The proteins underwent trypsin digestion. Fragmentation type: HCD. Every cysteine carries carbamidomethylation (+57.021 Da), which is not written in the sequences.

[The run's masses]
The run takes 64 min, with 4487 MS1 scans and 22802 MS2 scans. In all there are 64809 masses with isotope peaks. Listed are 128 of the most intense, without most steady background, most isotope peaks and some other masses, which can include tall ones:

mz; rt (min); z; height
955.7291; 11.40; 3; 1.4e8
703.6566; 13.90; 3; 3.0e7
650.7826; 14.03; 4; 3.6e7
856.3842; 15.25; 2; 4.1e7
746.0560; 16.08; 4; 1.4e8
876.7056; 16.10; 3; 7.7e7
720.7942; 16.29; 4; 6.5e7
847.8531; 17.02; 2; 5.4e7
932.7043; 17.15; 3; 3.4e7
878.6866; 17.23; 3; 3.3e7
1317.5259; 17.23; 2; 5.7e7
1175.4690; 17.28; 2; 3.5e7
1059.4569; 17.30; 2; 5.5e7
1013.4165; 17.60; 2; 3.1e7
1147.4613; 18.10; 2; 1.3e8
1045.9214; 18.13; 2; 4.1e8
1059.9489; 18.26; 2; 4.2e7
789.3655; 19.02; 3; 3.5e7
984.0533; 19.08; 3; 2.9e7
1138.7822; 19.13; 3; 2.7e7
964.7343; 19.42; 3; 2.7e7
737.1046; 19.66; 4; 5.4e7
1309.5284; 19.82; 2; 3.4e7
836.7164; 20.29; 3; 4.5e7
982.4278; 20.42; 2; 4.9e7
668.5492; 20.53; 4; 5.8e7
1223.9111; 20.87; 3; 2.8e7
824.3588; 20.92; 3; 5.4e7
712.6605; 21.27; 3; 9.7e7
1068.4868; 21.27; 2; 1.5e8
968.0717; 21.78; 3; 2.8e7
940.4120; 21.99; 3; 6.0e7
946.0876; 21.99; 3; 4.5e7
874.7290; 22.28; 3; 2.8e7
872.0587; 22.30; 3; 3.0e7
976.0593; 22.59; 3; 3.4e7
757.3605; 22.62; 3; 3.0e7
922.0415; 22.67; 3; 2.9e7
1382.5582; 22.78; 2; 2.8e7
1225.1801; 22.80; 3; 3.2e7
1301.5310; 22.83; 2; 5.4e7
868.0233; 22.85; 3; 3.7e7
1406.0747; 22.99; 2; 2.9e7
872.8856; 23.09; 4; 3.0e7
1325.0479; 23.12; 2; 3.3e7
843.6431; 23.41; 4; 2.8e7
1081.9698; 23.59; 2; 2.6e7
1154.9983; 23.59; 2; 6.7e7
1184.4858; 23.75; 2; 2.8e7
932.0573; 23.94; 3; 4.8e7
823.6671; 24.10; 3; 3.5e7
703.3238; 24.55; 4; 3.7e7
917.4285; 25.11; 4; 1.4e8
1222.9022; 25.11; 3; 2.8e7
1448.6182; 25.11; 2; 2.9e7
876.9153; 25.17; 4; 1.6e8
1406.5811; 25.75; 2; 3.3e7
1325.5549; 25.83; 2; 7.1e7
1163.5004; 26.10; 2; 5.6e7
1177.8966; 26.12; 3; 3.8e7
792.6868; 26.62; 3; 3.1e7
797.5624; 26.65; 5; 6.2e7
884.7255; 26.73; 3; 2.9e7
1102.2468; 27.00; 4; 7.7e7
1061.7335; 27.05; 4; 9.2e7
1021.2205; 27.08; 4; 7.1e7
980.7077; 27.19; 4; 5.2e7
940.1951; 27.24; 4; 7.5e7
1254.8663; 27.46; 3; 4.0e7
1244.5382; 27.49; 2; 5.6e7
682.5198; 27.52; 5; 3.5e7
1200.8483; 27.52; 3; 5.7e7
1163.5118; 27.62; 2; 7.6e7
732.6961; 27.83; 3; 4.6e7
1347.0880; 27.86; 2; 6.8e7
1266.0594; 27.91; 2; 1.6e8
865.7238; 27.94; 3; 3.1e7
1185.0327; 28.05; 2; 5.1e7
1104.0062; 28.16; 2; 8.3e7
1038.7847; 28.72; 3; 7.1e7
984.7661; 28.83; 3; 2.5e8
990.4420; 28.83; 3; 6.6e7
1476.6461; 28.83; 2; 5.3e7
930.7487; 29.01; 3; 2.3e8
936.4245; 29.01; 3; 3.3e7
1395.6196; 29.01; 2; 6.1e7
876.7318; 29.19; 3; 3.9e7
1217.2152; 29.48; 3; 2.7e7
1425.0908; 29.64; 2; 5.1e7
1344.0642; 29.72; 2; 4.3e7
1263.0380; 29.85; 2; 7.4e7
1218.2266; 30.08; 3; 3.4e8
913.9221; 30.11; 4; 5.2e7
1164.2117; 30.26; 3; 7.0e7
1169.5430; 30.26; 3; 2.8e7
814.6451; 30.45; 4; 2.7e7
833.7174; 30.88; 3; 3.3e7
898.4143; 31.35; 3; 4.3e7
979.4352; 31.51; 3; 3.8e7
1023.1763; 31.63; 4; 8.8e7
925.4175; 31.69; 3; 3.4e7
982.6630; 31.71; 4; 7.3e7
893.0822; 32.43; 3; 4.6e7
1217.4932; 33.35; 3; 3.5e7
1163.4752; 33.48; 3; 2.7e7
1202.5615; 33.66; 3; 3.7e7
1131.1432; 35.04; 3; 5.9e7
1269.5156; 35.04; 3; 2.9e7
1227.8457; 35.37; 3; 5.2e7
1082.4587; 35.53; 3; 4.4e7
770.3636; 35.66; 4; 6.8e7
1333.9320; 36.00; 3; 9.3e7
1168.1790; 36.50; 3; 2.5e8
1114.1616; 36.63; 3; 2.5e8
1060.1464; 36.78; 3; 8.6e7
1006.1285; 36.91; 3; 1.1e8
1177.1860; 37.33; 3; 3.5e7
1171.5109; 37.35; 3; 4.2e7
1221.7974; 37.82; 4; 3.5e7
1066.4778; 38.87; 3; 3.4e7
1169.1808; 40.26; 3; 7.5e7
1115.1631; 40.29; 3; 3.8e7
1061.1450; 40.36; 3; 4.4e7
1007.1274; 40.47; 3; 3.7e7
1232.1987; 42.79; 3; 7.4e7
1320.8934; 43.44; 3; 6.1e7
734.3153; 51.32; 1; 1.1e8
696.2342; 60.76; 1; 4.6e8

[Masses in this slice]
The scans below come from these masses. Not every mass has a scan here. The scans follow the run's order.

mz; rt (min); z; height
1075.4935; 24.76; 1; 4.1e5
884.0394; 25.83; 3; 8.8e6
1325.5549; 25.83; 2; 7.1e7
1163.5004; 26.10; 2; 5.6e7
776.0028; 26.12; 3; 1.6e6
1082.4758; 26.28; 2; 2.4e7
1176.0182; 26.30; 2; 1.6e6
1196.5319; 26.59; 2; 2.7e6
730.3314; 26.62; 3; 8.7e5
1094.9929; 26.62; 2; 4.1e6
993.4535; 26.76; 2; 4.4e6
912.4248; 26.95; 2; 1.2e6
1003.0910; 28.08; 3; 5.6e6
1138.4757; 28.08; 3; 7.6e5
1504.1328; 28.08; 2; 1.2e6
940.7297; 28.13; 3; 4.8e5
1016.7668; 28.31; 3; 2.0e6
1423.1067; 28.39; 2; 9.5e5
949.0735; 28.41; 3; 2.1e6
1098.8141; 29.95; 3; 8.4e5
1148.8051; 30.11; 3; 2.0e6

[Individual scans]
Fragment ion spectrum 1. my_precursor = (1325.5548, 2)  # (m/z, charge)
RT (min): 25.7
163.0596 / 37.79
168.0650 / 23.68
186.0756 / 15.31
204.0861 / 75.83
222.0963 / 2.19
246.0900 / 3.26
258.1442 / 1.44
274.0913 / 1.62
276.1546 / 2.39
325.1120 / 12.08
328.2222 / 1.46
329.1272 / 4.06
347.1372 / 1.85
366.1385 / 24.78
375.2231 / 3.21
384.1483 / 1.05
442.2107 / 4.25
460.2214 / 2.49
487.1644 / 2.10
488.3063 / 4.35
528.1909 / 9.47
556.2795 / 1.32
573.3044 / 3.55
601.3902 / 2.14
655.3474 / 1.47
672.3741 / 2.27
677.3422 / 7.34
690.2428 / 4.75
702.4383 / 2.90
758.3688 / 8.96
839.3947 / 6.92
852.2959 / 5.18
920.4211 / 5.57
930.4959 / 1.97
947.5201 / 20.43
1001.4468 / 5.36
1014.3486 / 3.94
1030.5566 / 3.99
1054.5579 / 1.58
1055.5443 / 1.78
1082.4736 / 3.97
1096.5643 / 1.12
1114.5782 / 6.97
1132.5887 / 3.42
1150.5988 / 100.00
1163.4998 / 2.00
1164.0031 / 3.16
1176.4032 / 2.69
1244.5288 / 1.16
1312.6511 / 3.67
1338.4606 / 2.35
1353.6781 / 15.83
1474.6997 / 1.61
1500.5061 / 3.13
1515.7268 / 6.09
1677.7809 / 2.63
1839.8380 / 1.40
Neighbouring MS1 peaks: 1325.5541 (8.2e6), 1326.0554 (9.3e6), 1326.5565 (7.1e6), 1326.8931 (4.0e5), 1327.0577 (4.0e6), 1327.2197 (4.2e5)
Assignment: N(HexNAc2Hex8)MTLLVEK
Estimated probability: 0.90
Assigned peaks: HexNAc-2H2O oxonium 168.0650 | HexNAc-H2O oxonium 186.0756 | HexNAc oxonium 204.0861 | b2 246.0900 | y2-H2O 258.1442 | y2 276.1546 | int TLL 328.2222 | b3-H2O 329.1272 | b3 347.1372 | HexHexNAc oxonium 366.1385 | y3 375.2231 | b4-H2O 442.2107 | b4 460.2214 | y4 488.3063 | Hex2HexNAc oxonium 528.1909 | b5-NH3 556.2795 | b5 573.3044 | y5 601.3902 | b6-NH3 655.3474 | b6 672.3741 | Y2++ 677.3422 | y6 702.4383 | Y3++ 758.3688 | Y4++ 839.3947 | Y5++ 920.4211 | Y0 947.5201 | Y1 1150.5988 | Y2 1353.6781 | Y3 1515.7268 | Y4 1677.7809 | Y5 1839.8380

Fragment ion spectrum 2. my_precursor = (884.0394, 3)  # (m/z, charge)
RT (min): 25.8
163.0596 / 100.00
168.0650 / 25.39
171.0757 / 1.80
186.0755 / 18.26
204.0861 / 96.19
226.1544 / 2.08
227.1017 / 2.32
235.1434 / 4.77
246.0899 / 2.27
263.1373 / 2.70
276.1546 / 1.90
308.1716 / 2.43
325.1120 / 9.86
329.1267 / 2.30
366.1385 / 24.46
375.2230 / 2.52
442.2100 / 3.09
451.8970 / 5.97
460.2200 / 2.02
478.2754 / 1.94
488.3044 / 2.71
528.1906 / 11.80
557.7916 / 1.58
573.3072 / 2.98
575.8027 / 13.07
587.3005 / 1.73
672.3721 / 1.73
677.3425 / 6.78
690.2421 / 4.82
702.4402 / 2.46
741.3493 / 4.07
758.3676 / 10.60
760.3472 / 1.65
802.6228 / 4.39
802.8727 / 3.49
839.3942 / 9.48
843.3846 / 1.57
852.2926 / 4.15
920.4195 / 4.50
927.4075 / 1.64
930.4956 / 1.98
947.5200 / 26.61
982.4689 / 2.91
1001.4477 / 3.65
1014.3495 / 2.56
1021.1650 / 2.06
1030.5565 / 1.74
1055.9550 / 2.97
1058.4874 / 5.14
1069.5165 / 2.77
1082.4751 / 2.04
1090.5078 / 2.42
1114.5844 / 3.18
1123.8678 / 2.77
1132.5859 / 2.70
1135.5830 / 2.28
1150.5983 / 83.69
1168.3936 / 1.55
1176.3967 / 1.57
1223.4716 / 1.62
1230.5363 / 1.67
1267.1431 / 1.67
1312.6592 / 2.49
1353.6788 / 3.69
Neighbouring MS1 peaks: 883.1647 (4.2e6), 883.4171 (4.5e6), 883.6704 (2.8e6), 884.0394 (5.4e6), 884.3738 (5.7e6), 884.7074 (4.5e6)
Assignment: N(HexNAc2Hex8)MTLLVEK
Estimated probability: 0.90
Assigned peaks: HexNAc-2H2O oxonium 168.0650 | HexNAc-H2O oxonium 186.0755 | HexNAc oxonium 204.0861 | b2 246.0899 | y2 276.1546 | b3-H2O 329.1267 | HexHexNAc oxonium 366.1385 | y3 375.2230 | b4-H2O 442.2100 | Y2+++ 451.8970 | b4 460.2200 | y4 488.3044 | Hex2HexNAc oxonium 528.1906 | b5 573.3072 | Y1++ 575.8027 | b6 672.3721 | Y2++ 677.3425 | y6 702.4402 | Y3++ 758.3676 | Y4++ 839.3942 | Y5++ 920.4195 | Y0 947.5200 | Y1 1150.5983 | Y2 1353.6788

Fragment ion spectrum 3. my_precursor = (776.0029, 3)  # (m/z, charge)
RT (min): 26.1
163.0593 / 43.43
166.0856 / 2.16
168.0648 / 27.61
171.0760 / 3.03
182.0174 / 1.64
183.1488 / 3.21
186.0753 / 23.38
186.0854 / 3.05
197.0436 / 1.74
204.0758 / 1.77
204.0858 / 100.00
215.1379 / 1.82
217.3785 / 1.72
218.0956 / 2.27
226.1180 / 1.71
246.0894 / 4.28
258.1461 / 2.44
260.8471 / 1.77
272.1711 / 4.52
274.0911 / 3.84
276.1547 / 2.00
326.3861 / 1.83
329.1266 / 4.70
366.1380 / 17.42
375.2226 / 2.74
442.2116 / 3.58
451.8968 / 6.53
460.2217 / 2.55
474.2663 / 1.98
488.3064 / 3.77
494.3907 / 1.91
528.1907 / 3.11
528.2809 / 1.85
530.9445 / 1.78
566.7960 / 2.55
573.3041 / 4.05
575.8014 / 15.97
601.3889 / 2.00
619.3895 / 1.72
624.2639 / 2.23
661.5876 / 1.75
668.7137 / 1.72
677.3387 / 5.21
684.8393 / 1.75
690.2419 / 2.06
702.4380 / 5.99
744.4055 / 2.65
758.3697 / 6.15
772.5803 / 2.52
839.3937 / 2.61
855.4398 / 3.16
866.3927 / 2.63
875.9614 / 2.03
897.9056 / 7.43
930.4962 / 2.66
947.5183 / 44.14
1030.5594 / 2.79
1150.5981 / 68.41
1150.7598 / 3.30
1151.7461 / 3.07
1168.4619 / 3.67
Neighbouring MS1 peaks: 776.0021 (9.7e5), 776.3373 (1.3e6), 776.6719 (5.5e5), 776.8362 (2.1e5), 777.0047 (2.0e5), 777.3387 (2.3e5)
Assignment: N(HexNAc2Hex6)MTLLVEK
Estimated probability: 0.90
Assigned peaks: HexNAc-2H2O oxonium 168.0648 | HexNAc-H2O oxonium 186.0753 | HexNAc oxonium 204.0858 | int TL 215.1379 | a2 218.0956 | b2 246.0894 | y2-H2O 258.1461 | y2 276.1547 | b3-H2O 329.1266 | HexHexNAc oxonium 366.1380 | y3 375.2226 | b4-H2O 442.2116 | Y2+++ 451.8968 | b4 460.2217 | Y0++ 474.2663 | y4 488.3064 | Hex2HexNAc oxonium 528.1907 | b5 573.3041 | Y1++ 575.8014 | y5 601.3889 | Y2++ 677.3387 | y6 702.4380 | Y3++ 758.3697 | Y4++ 839.3937 | Y0 947.5183 | Y1 1150.5981

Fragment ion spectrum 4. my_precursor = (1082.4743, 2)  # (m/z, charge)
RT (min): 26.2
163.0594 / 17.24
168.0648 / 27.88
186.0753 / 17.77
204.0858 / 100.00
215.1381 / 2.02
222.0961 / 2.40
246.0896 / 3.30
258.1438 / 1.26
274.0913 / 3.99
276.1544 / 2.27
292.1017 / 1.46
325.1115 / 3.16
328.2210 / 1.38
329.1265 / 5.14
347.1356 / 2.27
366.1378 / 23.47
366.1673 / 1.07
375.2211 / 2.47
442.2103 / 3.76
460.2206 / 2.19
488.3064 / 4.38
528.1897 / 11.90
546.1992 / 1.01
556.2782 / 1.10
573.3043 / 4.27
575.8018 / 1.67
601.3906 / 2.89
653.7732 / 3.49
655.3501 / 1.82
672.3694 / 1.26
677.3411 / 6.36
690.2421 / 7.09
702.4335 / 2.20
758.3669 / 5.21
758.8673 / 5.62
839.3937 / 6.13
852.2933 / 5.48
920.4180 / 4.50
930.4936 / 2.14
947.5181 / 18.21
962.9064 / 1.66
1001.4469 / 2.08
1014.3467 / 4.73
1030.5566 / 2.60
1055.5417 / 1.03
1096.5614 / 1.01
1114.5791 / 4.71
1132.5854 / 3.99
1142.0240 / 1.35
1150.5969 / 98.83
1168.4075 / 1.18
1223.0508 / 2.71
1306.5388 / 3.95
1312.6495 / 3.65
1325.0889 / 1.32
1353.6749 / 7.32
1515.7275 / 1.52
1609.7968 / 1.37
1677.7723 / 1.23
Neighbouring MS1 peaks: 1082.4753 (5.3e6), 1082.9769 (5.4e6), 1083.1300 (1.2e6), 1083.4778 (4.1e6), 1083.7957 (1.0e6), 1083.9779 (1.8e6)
Assignment: NMTLLVEK plus an N-glycan near 1216 Da; its composition is open
Estimated probability: 0.90
Assigned peaks: HexNAc-2H2O oxonium 168.0648 | HexNAc-H2O oxonium 186.0753 | HexNAc oxonium 204.0858 | int TL 215.1381 | b2 246.0896 | y2-H2O 258.1438 | y2 276.1544 | int TLL 328.2210 | b3-H2O 329.1265 | b3 347.1356 | HexHexNAc oxonium 366.1378 | y3 375.2211 | b4-H2O 442.2103 | b4 460.2206 | y4 488.3064 | Hex2HexNAc oxonium 528.1897 | b5-NH3 556.2782 | b5 573.3043 | Y1++ 575.8018 | y5 601.3906 | b6-NH3 655.3501 | b6 672.3694 | Y2++ 677.3411 | y6 702.4335 | Y3++ 758.3669 | Y3++ iso1 758.8673 | Y4++ 839.3937 | Y5++ 920.4180 | Y0 947.5181 | Y1 1150.5969 | Y2 1353.6749 | Y3 1515.7275 | Y4 1677.7723

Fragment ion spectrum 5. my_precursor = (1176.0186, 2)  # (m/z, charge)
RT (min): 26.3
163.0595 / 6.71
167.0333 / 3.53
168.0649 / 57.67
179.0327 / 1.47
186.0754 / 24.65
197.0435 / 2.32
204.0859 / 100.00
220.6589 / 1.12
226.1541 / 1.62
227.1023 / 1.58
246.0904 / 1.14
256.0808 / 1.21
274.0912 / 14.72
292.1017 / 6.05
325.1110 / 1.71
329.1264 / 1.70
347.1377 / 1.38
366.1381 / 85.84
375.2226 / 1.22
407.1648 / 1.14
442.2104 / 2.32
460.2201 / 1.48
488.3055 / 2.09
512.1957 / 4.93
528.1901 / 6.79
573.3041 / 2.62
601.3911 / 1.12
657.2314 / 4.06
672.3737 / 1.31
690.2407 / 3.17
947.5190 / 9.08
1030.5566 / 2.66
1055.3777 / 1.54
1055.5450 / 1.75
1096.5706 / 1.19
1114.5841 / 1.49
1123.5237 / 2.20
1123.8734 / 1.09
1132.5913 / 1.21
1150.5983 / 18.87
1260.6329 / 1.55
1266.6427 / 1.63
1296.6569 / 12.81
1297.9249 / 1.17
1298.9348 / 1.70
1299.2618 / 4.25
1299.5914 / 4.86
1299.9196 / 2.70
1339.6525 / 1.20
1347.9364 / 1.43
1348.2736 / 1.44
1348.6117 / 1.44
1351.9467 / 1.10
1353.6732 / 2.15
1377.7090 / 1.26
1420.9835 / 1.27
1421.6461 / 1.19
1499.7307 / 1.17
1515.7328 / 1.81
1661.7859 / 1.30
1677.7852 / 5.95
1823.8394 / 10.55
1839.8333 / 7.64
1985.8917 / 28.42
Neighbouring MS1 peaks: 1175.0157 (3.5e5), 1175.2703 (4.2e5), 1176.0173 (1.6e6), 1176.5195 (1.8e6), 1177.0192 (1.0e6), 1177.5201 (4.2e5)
Assignment: NMTLLVEK with an N-glycan of about 1404 Da, composition not settled
Estimated probability: 0.90
Assigned peaks: HexNAc-2H2O oxonium 168.0649 | HexNAc-H2O oxonium 186.0754 | HexNAc oxonium 204.0859 | b2 246.0904 | b3-H2O 329.1264 | b3 347.1377 | HexHexNAc oxonium 366.1381 | y3 375.2226 | b4-H2O 442.2104 | b4 460.2201 | y4 488.3055 | HexHexNAcFuc oxonium 512.1957 | Hex2HexNAc oxonium 528.1901 | b5 573.3041 | y5 601.3911 | b6 672.3737 | Y0 947.5190 | Y1 1150.5983 | Y1+Fuc 1296.6569 | Y2 1353.6732 | Y2+Fuc 1499.7307 | Y3 1515.7328 | Y4 1677.7852 | Y5 1839.8333

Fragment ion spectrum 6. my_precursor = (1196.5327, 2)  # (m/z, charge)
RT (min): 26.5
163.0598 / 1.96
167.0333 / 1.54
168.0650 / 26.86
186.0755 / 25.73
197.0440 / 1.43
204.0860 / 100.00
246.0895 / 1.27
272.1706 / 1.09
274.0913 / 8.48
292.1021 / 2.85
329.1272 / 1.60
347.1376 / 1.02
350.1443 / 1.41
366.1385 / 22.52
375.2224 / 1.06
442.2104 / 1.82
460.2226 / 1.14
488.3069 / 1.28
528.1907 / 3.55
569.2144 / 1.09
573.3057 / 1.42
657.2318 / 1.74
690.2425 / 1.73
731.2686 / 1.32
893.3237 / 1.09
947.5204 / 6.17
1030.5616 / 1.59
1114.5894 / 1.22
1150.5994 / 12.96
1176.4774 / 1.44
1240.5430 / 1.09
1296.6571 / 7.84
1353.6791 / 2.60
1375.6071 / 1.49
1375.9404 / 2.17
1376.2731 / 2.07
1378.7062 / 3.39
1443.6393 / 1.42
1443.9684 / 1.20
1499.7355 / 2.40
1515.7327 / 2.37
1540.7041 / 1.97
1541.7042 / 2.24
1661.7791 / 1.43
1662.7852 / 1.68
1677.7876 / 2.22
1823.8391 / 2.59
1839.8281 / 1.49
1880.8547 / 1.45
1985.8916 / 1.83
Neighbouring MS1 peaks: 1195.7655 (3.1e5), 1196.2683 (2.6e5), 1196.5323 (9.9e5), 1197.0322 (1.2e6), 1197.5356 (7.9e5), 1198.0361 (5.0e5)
Assignment: NMTLLVEK, glycosylated (about 1445 Da of glycan, composition uncertain)
Estimated probability: 0.90
Assigned peaks: HexNAc-2H2O oxonium 168.0650 | HexNAc-H2O oxonium 186.0755 | HexNAc oxonium 204.0860 | b2 246.0895 | b3-H2O 329.1272 | b3 347.1376 | HexHexNAc oxonium 366.1385 | y3 375.2224 | b4-H2O 442.2104 | b4 460.2226 | y4 488.3069 | Hex2HexNAc oxonium 528.1907 | b5 573.3057 | Y0 947.5204 | Y1 1150.5994 | Y1+Fuc 1296.6571 | Y2 1353.6791 | Y2+Fuc 1499.7355 | Y3 1515.7327 | Y4 1677.7876 | Y5 1839.8281

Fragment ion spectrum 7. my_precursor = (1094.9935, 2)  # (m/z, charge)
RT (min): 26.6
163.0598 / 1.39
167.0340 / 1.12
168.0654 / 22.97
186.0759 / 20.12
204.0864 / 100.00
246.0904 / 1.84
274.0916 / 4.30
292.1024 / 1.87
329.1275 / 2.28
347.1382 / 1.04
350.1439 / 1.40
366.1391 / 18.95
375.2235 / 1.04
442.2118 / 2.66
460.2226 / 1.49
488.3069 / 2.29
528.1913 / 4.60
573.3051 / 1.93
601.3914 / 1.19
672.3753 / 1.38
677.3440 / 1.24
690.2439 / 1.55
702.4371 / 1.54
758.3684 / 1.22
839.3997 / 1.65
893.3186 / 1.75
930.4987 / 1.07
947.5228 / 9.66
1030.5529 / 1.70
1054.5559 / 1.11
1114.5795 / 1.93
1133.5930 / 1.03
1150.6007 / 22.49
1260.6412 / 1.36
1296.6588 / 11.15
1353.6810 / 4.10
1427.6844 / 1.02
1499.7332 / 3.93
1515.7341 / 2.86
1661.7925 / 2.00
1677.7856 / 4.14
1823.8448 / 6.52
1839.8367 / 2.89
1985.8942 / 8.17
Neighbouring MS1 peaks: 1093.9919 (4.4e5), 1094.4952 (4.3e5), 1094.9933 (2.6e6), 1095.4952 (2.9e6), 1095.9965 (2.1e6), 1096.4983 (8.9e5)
Assignment: NMTLLVEK carrying about 1241 Da of N-glycan of unsettled composition
Estimated probability: 0.90
Assigned peaks: HexNAc-2H2O oxonium 168.0654 | HexNAc-H2O oxonium 186.0759 | HexNAc oxonium 204.0864 | b2 246.0904 | b3-H2O 329.1275 | b3 347.1382 | HexHexNAc oxonium 366.1391 | y3 375.2235 | b4-H2O 442.2118 | b4 460.2226 | y4 488.3069 | Hex2HexNAc oxonium 528.1913 | b5 573.3051 | y5 601.3914 | b6 672.3753 | Y2++ 677.3440 | y6 702.4371 | Y3++ 758.3684 | Y4++ 839.3997 | Y0 947.5228 | Y1 1150.6007 | Y1+Fuc 1296.6588 | Y2 1353.6810 | Y2+Fuc 1499.7332 | Y3 1515.7341 | Y4 1677.7856 | Y5 1839.8367

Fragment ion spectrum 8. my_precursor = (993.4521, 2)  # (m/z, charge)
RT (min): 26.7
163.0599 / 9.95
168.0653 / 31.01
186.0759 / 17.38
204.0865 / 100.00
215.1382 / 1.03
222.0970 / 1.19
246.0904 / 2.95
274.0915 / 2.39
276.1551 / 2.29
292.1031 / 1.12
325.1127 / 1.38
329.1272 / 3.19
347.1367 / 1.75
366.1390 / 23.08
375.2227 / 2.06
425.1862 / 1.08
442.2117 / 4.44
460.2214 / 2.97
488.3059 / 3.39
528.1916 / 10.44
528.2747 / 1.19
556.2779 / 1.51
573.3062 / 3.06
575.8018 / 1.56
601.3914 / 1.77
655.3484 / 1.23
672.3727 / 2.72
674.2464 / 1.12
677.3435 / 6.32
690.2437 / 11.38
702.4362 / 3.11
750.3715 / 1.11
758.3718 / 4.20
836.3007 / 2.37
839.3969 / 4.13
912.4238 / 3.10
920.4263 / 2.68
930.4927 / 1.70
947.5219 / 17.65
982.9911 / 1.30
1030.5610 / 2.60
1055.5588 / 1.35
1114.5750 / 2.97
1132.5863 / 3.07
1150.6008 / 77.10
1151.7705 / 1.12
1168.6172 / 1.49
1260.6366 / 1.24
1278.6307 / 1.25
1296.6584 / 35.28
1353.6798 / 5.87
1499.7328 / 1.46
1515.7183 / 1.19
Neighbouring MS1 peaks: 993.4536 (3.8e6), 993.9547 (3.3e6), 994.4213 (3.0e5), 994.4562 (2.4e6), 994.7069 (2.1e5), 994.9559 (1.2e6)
Assignment: NMTLLVEK with an N-glycan of about 1038 Da, composition not settled
Estimated probability: 0.90
Assigned peaks: HexNAc-2H2O oxonium 168.0653 | HexNAc-H2O oxonium 186.0759 | HexNAc oxonium 204.0865 | int TL 215.1382 | b2 246.0904 | y2 276.1551 | b3-H2O 329.1272 | b3 347.1367 | HexHexNAc oxonium 366.1390 | y3 375.2227 | b4-H2O 442.2117 | b4 460.2214 | y4 488.3059 | Hex2HexNAc oxonium 528.1916 | b5-NH3 556.2779 | b5 573.3062 | Y1++ 575.8018 | y5 601.3914 | b6-NH3 655.3484 | b6 672.3727 | Y2++ 677.3435 | y6 702.4362 | Y2+Fuc++ 750.3715 | Y3++ 758.3718 | Y4++ 839.3969 | Y5++ 920.4263 | Y0 947.5219 | Y1 1150.6008 | Y1+Fuc 1296.6584 | Y2 1353.6798 | Y2+Fuc 1499.7328 | Y3 1515.7183

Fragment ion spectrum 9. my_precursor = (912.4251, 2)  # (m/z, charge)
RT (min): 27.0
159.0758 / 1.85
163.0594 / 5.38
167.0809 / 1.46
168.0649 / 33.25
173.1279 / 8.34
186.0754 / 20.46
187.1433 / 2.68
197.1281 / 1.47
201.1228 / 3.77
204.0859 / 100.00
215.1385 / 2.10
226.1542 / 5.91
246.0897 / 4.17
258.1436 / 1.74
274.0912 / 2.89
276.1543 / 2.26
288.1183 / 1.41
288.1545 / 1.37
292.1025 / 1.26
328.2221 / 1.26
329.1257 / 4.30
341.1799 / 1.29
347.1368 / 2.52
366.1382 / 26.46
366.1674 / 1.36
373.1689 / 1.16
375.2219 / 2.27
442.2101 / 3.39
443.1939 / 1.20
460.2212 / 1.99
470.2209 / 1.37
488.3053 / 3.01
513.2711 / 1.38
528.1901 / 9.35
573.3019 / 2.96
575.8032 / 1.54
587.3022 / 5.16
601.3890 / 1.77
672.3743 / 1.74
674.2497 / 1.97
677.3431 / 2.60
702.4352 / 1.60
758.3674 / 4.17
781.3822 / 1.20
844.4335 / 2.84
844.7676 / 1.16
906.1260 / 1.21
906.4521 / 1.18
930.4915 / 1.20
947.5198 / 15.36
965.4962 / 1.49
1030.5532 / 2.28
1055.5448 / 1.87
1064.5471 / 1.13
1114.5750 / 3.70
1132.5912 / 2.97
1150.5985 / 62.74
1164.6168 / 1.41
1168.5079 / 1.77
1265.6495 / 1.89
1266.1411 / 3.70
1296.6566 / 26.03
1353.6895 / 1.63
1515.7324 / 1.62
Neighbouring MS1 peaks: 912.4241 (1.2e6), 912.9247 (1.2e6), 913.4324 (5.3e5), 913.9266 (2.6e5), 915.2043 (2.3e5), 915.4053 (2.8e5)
Assignment: NMTLLVEK carrying about 876 Da of N-glycan of unsettled composition
Estimated probability: 0.90
Assigned peaks: HexNAc-2H2O oxonium 168.0649 | HexNAc-H2O oxonium 186.0754 | int TL-CO 187.1433 | int TL-H2O 197.1281 | HexNAc oxonium 204.0859 | int TL 215.1385 | b2 246.0897 | y2-H2O 258.1436 | y2 276.1543 | int TLL 328.2221 | b3-H2O 329.1257 | b3 347.1368 | HexHexNAc oxonium 366.1382 | y3 375.2219 | b4-H2O 442.2101 | b4-NH3 443.1939 | b4 460.2212 | y4 488.3053 | Hex2HexNAc oxonium 528.1901 | b5 573.3019 | Y1++ 575.8032 | y5 601.3890 | b6 672.3743 | Y2++ 677.3431 | y6 702.4352 | Y3++ 758.3674 | Y0 947.5198 | Y1 1150.5985 | Y1+Fuc 1296.6566 | Y3 1515.7324

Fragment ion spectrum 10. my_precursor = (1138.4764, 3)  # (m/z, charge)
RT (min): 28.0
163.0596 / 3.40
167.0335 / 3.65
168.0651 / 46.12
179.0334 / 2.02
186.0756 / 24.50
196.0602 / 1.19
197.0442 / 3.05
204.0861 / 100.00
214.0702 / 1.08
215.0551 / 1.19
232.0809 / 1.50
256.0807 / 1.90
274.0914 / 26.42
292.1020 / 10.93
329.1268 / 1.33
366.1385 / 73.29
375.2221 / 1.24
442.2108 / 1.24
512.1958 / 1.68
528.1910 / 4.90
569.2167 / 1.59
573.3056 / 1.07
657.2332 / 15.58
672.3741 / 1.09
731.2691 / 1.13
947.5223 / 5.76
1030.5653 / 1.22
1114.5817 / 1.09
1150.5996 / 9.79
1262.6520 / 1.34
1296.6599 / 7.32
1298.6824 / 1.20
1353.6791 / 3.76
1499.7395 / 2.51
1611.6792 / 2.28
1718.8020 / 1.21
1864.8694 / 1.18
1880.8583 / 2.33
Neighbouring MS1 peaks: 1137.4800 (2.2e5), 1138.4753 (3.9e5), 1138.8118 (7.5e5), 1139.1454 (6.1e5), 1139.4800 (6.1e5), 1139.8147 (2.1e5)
Assignment: N(HexNAc6Hex5Fuc1NeuAc1)MTLLVEK
Estimated probability: 0.90
Assigned peaks: HexNAc-2H2O oxonium 168.0651 | HexNAc-H2O oxonium 186.0756 | HexNAc oxonium 204.0861 | NeuAc-H2O oxonium 274.0914 | NeuAc oxonium 292.1020 | b3-H2O 329.1268 | HexHexNAc oxonium 366.1385 | y3 375.2221 | b4-H2O 442.2108 | HexHexNAcFuc oxonium 512.1958 | Hex2HexNAc oxonium 528.1910 | b5 573.3056 | HexHexNAcNeuAc oxonium 657.2332 | b6 672.3741 | Y0 947.5223 | Y1 1150.5996 | Y1+Fuc 1296.6599 | Y2 1353.6791 | Y2+Fuc 1499.7395

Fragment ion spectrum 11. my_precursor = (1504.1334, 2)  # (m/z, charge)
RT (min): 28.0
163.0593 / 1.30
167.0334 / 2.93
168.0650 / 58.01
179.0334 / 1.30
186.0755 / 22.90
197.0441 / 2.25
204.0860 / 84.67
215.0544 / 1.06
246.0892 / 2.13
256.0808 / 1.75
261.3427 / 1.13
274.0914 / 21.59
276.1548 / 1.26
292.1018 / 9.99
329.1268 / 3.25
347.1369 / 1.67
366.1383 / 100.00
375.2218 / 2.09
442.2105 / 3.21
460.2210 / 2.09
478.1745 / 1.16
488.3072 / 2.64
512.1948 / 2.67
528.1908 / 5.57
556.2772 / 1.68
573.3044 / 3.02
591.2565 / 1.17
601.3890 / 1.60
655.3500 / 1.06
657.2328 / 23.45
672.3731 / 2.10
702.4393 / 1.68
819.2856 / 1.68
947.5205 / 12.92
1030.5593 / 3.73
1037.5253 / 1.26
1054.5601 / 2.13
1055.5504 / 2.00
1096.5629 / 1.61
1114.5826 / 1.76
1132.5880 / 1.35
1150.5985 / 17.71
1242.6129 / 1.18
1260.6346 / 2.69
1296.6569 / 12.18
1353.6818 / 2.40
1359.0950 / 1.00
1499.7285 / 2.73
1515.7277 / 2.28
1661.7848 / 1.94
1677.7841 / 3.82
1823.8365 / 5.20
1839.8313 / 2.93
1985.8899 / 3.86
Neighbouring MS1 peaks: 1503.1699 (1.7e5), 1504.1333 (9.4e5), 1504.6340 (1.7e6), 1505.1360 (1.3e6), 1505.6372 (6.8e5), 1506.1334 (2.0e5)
Assignment: N(HexNAc4Hex5Fuc1NeuAc1)MTLLVEK
Estimated probability: 0.90
Assigned peaks: HexNAc-2H2O oxonium 168.0650 | HexNAc-H2O oxonium 186.0755 | HexNAc oxonium 204.0860 | b2 246.0892 | NeuAc-H2O oxonium 274.0914 | y2 276.1548 | NeuAc oxonium 292.1018 | b3-H2O 329.1268 | b3 347.1369 | HexHexNAc oxonium 366.1383 | y3 375.2218 | b4-H2O 442.2105 | b4 460.2210 | y4 488.3072 | HexHexNAcFuc oxonium 512.1948 | Hex2HexNAc oxonium 528.1908 | b5-NH3 556.2772 | b5 573.3044 | y5 601.3890 | b6-NH3 655.3500 | HexHexNAcNeuAc oxonium 657.2328 | b6 672.3731 | y6 702.4393 | Y0 947.5205 | Y1 1150.5985 | Y1+Fuc 1296.6569 | Y2 1353.6818 | Y2+Fuc 1499.7285 | Y3 1515.7277 | Y4 1677.7841 | Y5 1839.8313

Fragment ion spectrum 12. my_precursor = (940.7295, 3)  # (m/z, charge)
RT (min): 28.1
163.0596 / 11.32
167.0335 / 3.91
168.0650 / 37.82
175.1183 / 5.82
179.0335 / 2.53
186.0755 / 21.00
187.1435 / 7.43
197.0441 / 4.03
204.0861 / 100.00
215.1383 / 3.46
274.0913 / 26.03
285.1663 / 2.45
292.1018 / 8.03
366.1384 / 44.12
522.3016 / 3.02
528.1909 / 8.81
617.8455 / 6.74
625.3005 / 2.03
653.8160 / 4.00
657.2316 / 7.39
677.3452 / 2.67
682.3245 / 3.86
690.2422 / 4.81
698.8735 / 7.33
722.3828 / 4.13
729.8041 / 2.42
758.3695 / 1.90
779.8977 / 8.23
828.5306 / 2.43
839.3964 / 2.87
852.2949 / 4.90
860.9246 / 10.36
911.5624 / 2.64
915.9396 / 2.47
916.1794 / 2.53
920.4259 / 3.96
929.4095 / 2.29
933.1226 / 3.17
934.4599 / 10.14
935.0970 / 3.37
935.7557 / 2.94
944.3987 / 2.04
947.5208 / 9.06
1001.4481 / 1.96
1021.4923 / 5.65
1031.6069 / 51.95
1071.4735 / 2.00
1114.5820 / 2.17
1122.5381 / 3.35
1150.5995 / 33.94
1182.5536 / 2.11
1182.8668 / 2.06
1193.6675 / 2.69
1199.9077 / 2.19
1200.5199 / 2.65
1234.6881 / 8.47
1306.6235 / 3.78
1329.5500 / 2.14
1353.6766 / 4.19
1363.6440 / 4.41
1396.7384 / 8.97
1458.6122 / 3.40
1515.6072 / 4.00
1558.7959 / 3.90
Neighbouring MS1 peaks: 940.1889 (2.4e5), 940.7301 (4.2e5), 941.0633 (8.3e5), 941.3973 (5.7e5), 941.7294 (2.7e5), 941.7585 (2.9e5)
Assignment: no peptide assigned

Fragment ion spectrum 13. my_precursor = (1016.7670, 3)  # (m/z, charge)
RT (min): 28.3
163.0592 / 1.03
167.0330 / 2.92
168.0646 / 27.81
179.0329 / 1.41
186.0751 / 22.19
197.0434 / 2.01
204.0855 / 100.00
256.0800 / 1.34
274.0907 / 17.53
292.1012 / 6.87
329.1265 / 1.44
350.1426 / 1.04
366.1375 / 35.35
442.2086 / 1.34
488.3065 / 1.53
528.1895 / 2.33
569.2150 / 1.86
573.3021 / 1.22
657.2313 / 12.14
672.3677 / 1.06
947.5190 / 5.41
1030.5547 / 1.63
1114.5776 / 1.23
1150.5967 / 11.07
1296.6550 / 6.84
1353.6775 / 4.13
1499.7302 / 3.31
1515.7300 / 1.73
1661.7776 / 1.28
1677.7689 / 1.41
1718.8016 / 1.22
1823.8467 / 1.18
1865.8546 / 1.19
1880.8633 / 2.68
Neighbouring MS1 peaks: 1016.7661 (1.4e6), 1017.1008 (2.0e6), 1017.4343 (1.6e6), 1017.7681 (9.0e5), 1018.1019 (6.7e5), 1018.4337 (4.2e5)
Assignment: N(HexNAc5Hex4Fuc1NeuAc1)MTLLVEK
Estimated probability: 0.90
Assigned peaks: HexNAc-2H2O oxonium 168.0646 | HexNAc-H2O oxonium 186.0751 | HexNAc oxonium 204.0855 | NeuAc-H2O oxonium 274.0907 | NeuAc oxonium 292.1012 | b3-H2O 329.1265 | HexHexNAc oxonium 366.1375 | b4-H2O 442.2086 | y4 488.3065 | Hex2HexNAc oxonium 528.1895 | b5 573.3021 | HexHexNAcNeuAc oxonium 657.2313 | b6 672.3677 | Y0 947.5190 | Y1 1150.5967 | Y1+Fuc 1296.6550 | Y2 1353.6775 | Y2+Fuc 1499.7302 | Y3 1515.7300 | Y4 1677.7689

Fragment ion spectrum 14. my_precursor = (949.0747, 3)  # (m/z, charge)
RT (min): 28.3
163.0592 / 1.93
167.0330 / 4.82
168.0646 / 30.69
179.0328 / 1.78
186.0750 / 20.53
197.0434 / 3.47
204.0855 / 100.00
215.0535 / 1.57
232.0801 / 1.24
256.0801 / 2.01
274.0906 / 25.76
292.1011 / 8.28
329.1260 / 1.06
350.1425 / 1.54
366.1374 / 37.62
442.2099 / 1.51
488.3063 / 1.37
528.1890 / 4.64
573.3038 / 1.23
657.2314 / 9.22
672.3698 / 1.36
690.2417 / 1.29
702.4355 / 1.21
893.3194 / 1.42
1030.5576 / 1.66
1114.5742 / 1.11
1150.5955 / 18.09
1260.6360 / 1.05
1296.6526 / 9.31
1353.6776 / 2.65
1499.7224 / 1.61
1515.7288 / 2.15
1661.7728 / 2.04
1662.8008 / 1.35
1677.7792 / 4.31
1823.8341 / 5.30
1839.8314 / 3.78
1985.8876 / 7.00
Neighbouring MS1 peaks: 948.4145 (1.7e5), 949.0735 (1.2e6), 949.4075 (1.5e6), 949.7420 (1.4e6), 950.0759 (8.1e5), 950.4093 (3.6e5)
Assignment: N(HexNAc4Hex4Fuc1NeuAc1)MTLLVEK
Estimated probability: 0.90
Assigned peaks: HexNAc-2H2O oxonium 168.0646 | HexNAc-H2O oxonium 186.0750 | HexNAc oxonium 204.0855 | NeuAc-H2O oxonium 274.0906 | NeuAc oxonium 292.1011 | b3-H2O 329.1260 | HexHexNAc oxonium 366.1374 | b4-H2O 442.2099 | y4 488.3063 | Hex2HexNAc oxonium 528.1890 | b5 573.3038 | HexHexNAcNeuAc oxonium 657.2314 | b6 672.3698 | y6 702.4355 | Y1 1150.5955 | Y1+Fuc 1296.6526 | Y2 1353.6776 | Y2+Fuc 1499.7224 | Y3 1515.7288 | Y4 1677.7792 | Y5 1839.8314

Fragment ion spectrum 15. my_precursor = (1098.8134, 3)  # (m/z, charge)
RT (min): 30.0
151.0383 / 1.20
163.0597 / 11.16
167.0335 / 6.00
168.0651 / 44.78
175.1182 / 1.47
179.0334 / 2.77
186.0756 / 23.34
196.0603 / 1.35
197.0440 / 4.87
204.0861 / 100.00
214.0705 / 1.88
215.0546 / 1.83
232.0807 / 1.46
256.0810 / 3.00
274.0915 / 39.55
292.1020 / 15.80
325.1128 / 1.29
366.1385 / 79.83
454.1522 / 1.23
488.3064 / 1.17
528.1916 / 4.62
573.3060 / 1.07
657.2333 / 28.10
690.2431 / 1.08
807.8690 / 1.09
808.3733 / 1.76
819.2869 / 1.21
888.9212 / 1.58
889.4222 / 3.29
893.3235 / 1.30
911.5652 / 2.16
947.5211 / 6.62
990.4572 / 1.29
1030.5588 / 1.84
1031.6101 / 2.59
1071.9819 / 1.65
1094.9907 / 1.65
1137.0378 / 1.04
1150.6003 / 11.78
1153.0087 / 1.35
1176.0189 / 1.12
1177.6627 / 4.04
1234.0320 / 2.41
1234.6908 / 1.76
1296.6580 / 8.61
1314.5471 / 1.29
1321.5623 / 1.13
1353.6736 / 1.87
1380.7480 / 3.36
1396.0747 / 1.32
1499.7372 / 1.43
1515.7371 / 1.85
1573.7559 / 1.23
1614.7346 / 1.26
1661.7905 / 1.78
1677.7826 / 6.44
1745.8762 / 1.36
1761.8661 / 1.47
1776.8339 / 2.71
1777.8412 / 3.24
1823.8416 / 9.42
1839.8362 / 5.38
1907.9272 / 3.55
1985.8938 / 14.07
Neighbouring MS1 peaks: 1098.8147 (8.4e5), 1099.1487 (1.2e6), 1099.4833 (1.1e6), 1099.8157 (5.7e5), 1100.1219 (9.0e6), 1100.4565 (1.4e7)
Assignment: NMTLLVEK, glycosylated (about 2346 Da of glycan, composition uncertain), taking the precursor as the M+1 isotope peak
Estimated probability: 0.90
Assigned peaks: HexNAc-2H2O oxonium 168.0651 | HexNAc-H2O oxonium 186.0756 | HexNAc oxonium 204.0861 | HexHexNAc oxonium 366.1385 | y4 488.3064 | Hex2HexNAc oxonium 528.1916 | b5 573.3060 | Y0 947.5211 | Y1 1150.6003 | Y1+Fuc 1296.6580 | Y2 1353.6736 | Y2+Fuc 1499.7372 | Y3 1515.7371 | Y4 1677.7826 | Y5 1839.8362

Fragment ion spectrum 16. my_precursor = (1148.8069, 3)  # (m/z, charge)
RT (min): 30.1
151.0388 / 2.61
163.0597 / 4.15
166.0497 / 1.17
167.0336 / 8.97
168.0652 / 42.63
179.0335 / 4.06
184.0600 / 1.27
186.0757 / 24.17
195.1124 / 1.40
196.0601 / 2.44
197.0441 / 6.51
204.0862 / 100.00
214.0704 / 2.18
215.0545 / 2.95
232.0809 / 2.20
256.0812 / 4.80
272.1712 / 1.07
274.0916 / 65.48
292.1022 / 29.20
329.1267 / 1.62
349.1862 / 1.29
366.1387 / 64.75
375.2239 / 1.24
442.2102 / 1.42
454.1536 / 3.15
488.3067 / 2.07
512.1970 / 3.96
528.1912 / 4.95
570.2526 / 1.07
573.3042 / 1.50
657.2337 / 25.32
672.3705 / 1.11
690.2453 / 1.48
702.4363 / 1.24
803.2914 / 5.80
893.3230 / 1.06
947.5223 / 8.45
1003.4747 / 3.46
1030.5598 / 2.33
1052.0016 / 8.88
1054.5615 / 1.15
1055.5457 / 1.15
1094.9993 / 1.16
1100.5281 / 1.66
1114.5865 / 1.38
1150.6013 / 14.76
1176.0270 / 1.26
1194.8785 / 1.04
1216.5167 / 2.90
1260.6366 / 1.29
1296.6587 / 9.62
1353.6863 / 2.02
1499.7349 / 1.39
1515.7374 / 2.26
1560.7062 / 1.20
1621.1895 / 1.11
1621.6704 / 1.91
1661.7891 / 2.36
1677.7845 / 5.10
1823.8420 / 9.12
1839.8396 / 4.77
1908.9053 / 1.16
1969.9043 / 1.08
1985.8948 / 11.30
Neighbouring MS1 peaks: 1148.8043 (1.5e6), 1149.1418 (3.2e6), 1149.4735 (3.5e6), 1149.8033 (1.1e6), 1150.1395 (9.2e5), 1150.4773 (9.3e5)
Assignment: NMTLLVEK plus an N-glycan near 2497 Da; its composition is open
Estimated probability: 0.90
Assigned peaks: HexNAc-2H2O oxonium 168.0652 | HexNAc-H2O oxonium 186.0757 | HexNAc oxonium 204.0862 | NeuAc-H2O oxonium 274.0916 | NeuAc oxonium 292.1022 | b3-H2O 329.1267 | HexHexNAc oxonium 366.1387 | y3 375.2239 | b4-H2O 442.2102 | y4 488.3067 | HexHexNAcFuc oxonium 512.1970 | Hex2HexNAc oxonium 528.1912 | b5 573.3042 | HexHexNAcNeuAc oxonium 657.2337 | b6 672.3705 | y6 702.4363 | Y0 947.5223 | Y1 1150.6013 | Y1+Fuc 1296.6587 | Y2 1353.6863 | Y2+Fuc 1499.7349 | Y3 1515.7374 | Y4 1677.7845 | Y5 1839.8396

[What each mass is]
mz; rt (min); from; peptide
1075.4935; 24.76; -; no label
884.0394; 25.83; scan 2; N(HexNAc2Hex8)MTLLVEK
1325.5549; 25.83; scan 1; N(HexNAc2Hex8)MTLLVEK
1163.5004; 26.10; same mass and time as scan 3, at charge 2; N(HexNAc2Hex6)MTLLVEK
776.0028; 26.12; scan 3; N(HexNAc2Hex6)MTLLVEK
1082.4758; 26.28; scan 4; NMTLLVEK, glycosylated (about 1216 Da of glycan, composition uncertain)
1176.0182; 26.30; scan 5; NMTLLVEK carrying about 1404 Da of N-glycan of unsettled composition
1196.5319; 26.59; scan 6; NMTLLVEK, glycosylated (about 1445 Da of glycan, composition uncertain)
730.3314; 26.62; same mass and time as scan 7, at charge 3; NMTLLVEK plus an N-glycan near 1241 Da; its composition is open
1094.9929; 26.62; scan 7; NMTLLVEK carrying about 1241 Da of N-glycan of unsettled composition
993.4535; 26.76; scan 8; NMTLLVEK plus an N-glycan near 1038 Da; its composition is open
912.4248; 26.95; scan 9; NMTLLVEK with an N-glycan of about 876 Da, composition not settled
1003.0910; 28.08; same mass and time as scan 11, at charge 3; N(HexNAc4Hex5Fuc1NeuAc1)MTLLVEK
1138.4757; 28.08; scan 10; N(HexNAc6Hex5Fuc1NeuAc1)MTLLVEK
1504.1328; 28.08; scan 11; N(HexNAc4Hex5Fuc1NeuAc1)MTLLVEK
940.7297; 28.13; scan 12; no label
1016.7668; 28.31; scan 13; N(HexNAc5Hex4Fuc1NeuAc1)MTLLVEK
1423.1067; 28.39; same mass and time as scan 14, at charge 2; N(HexNAc4Hex4Fuc1NeuAc1)MTLLVEK
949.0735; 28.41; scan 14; N(HexNAc4Hex4Fuc1NeuAc1)MTLLVEK
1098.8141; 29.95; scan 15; NMTLLVEK plus an N-glycan near 2346 Da; its composition is open, taking the precursor as the M+1 isotope peak
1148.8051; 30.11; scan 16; NMTLLVEK plus an N-glycan near 2497 Da; its composition is open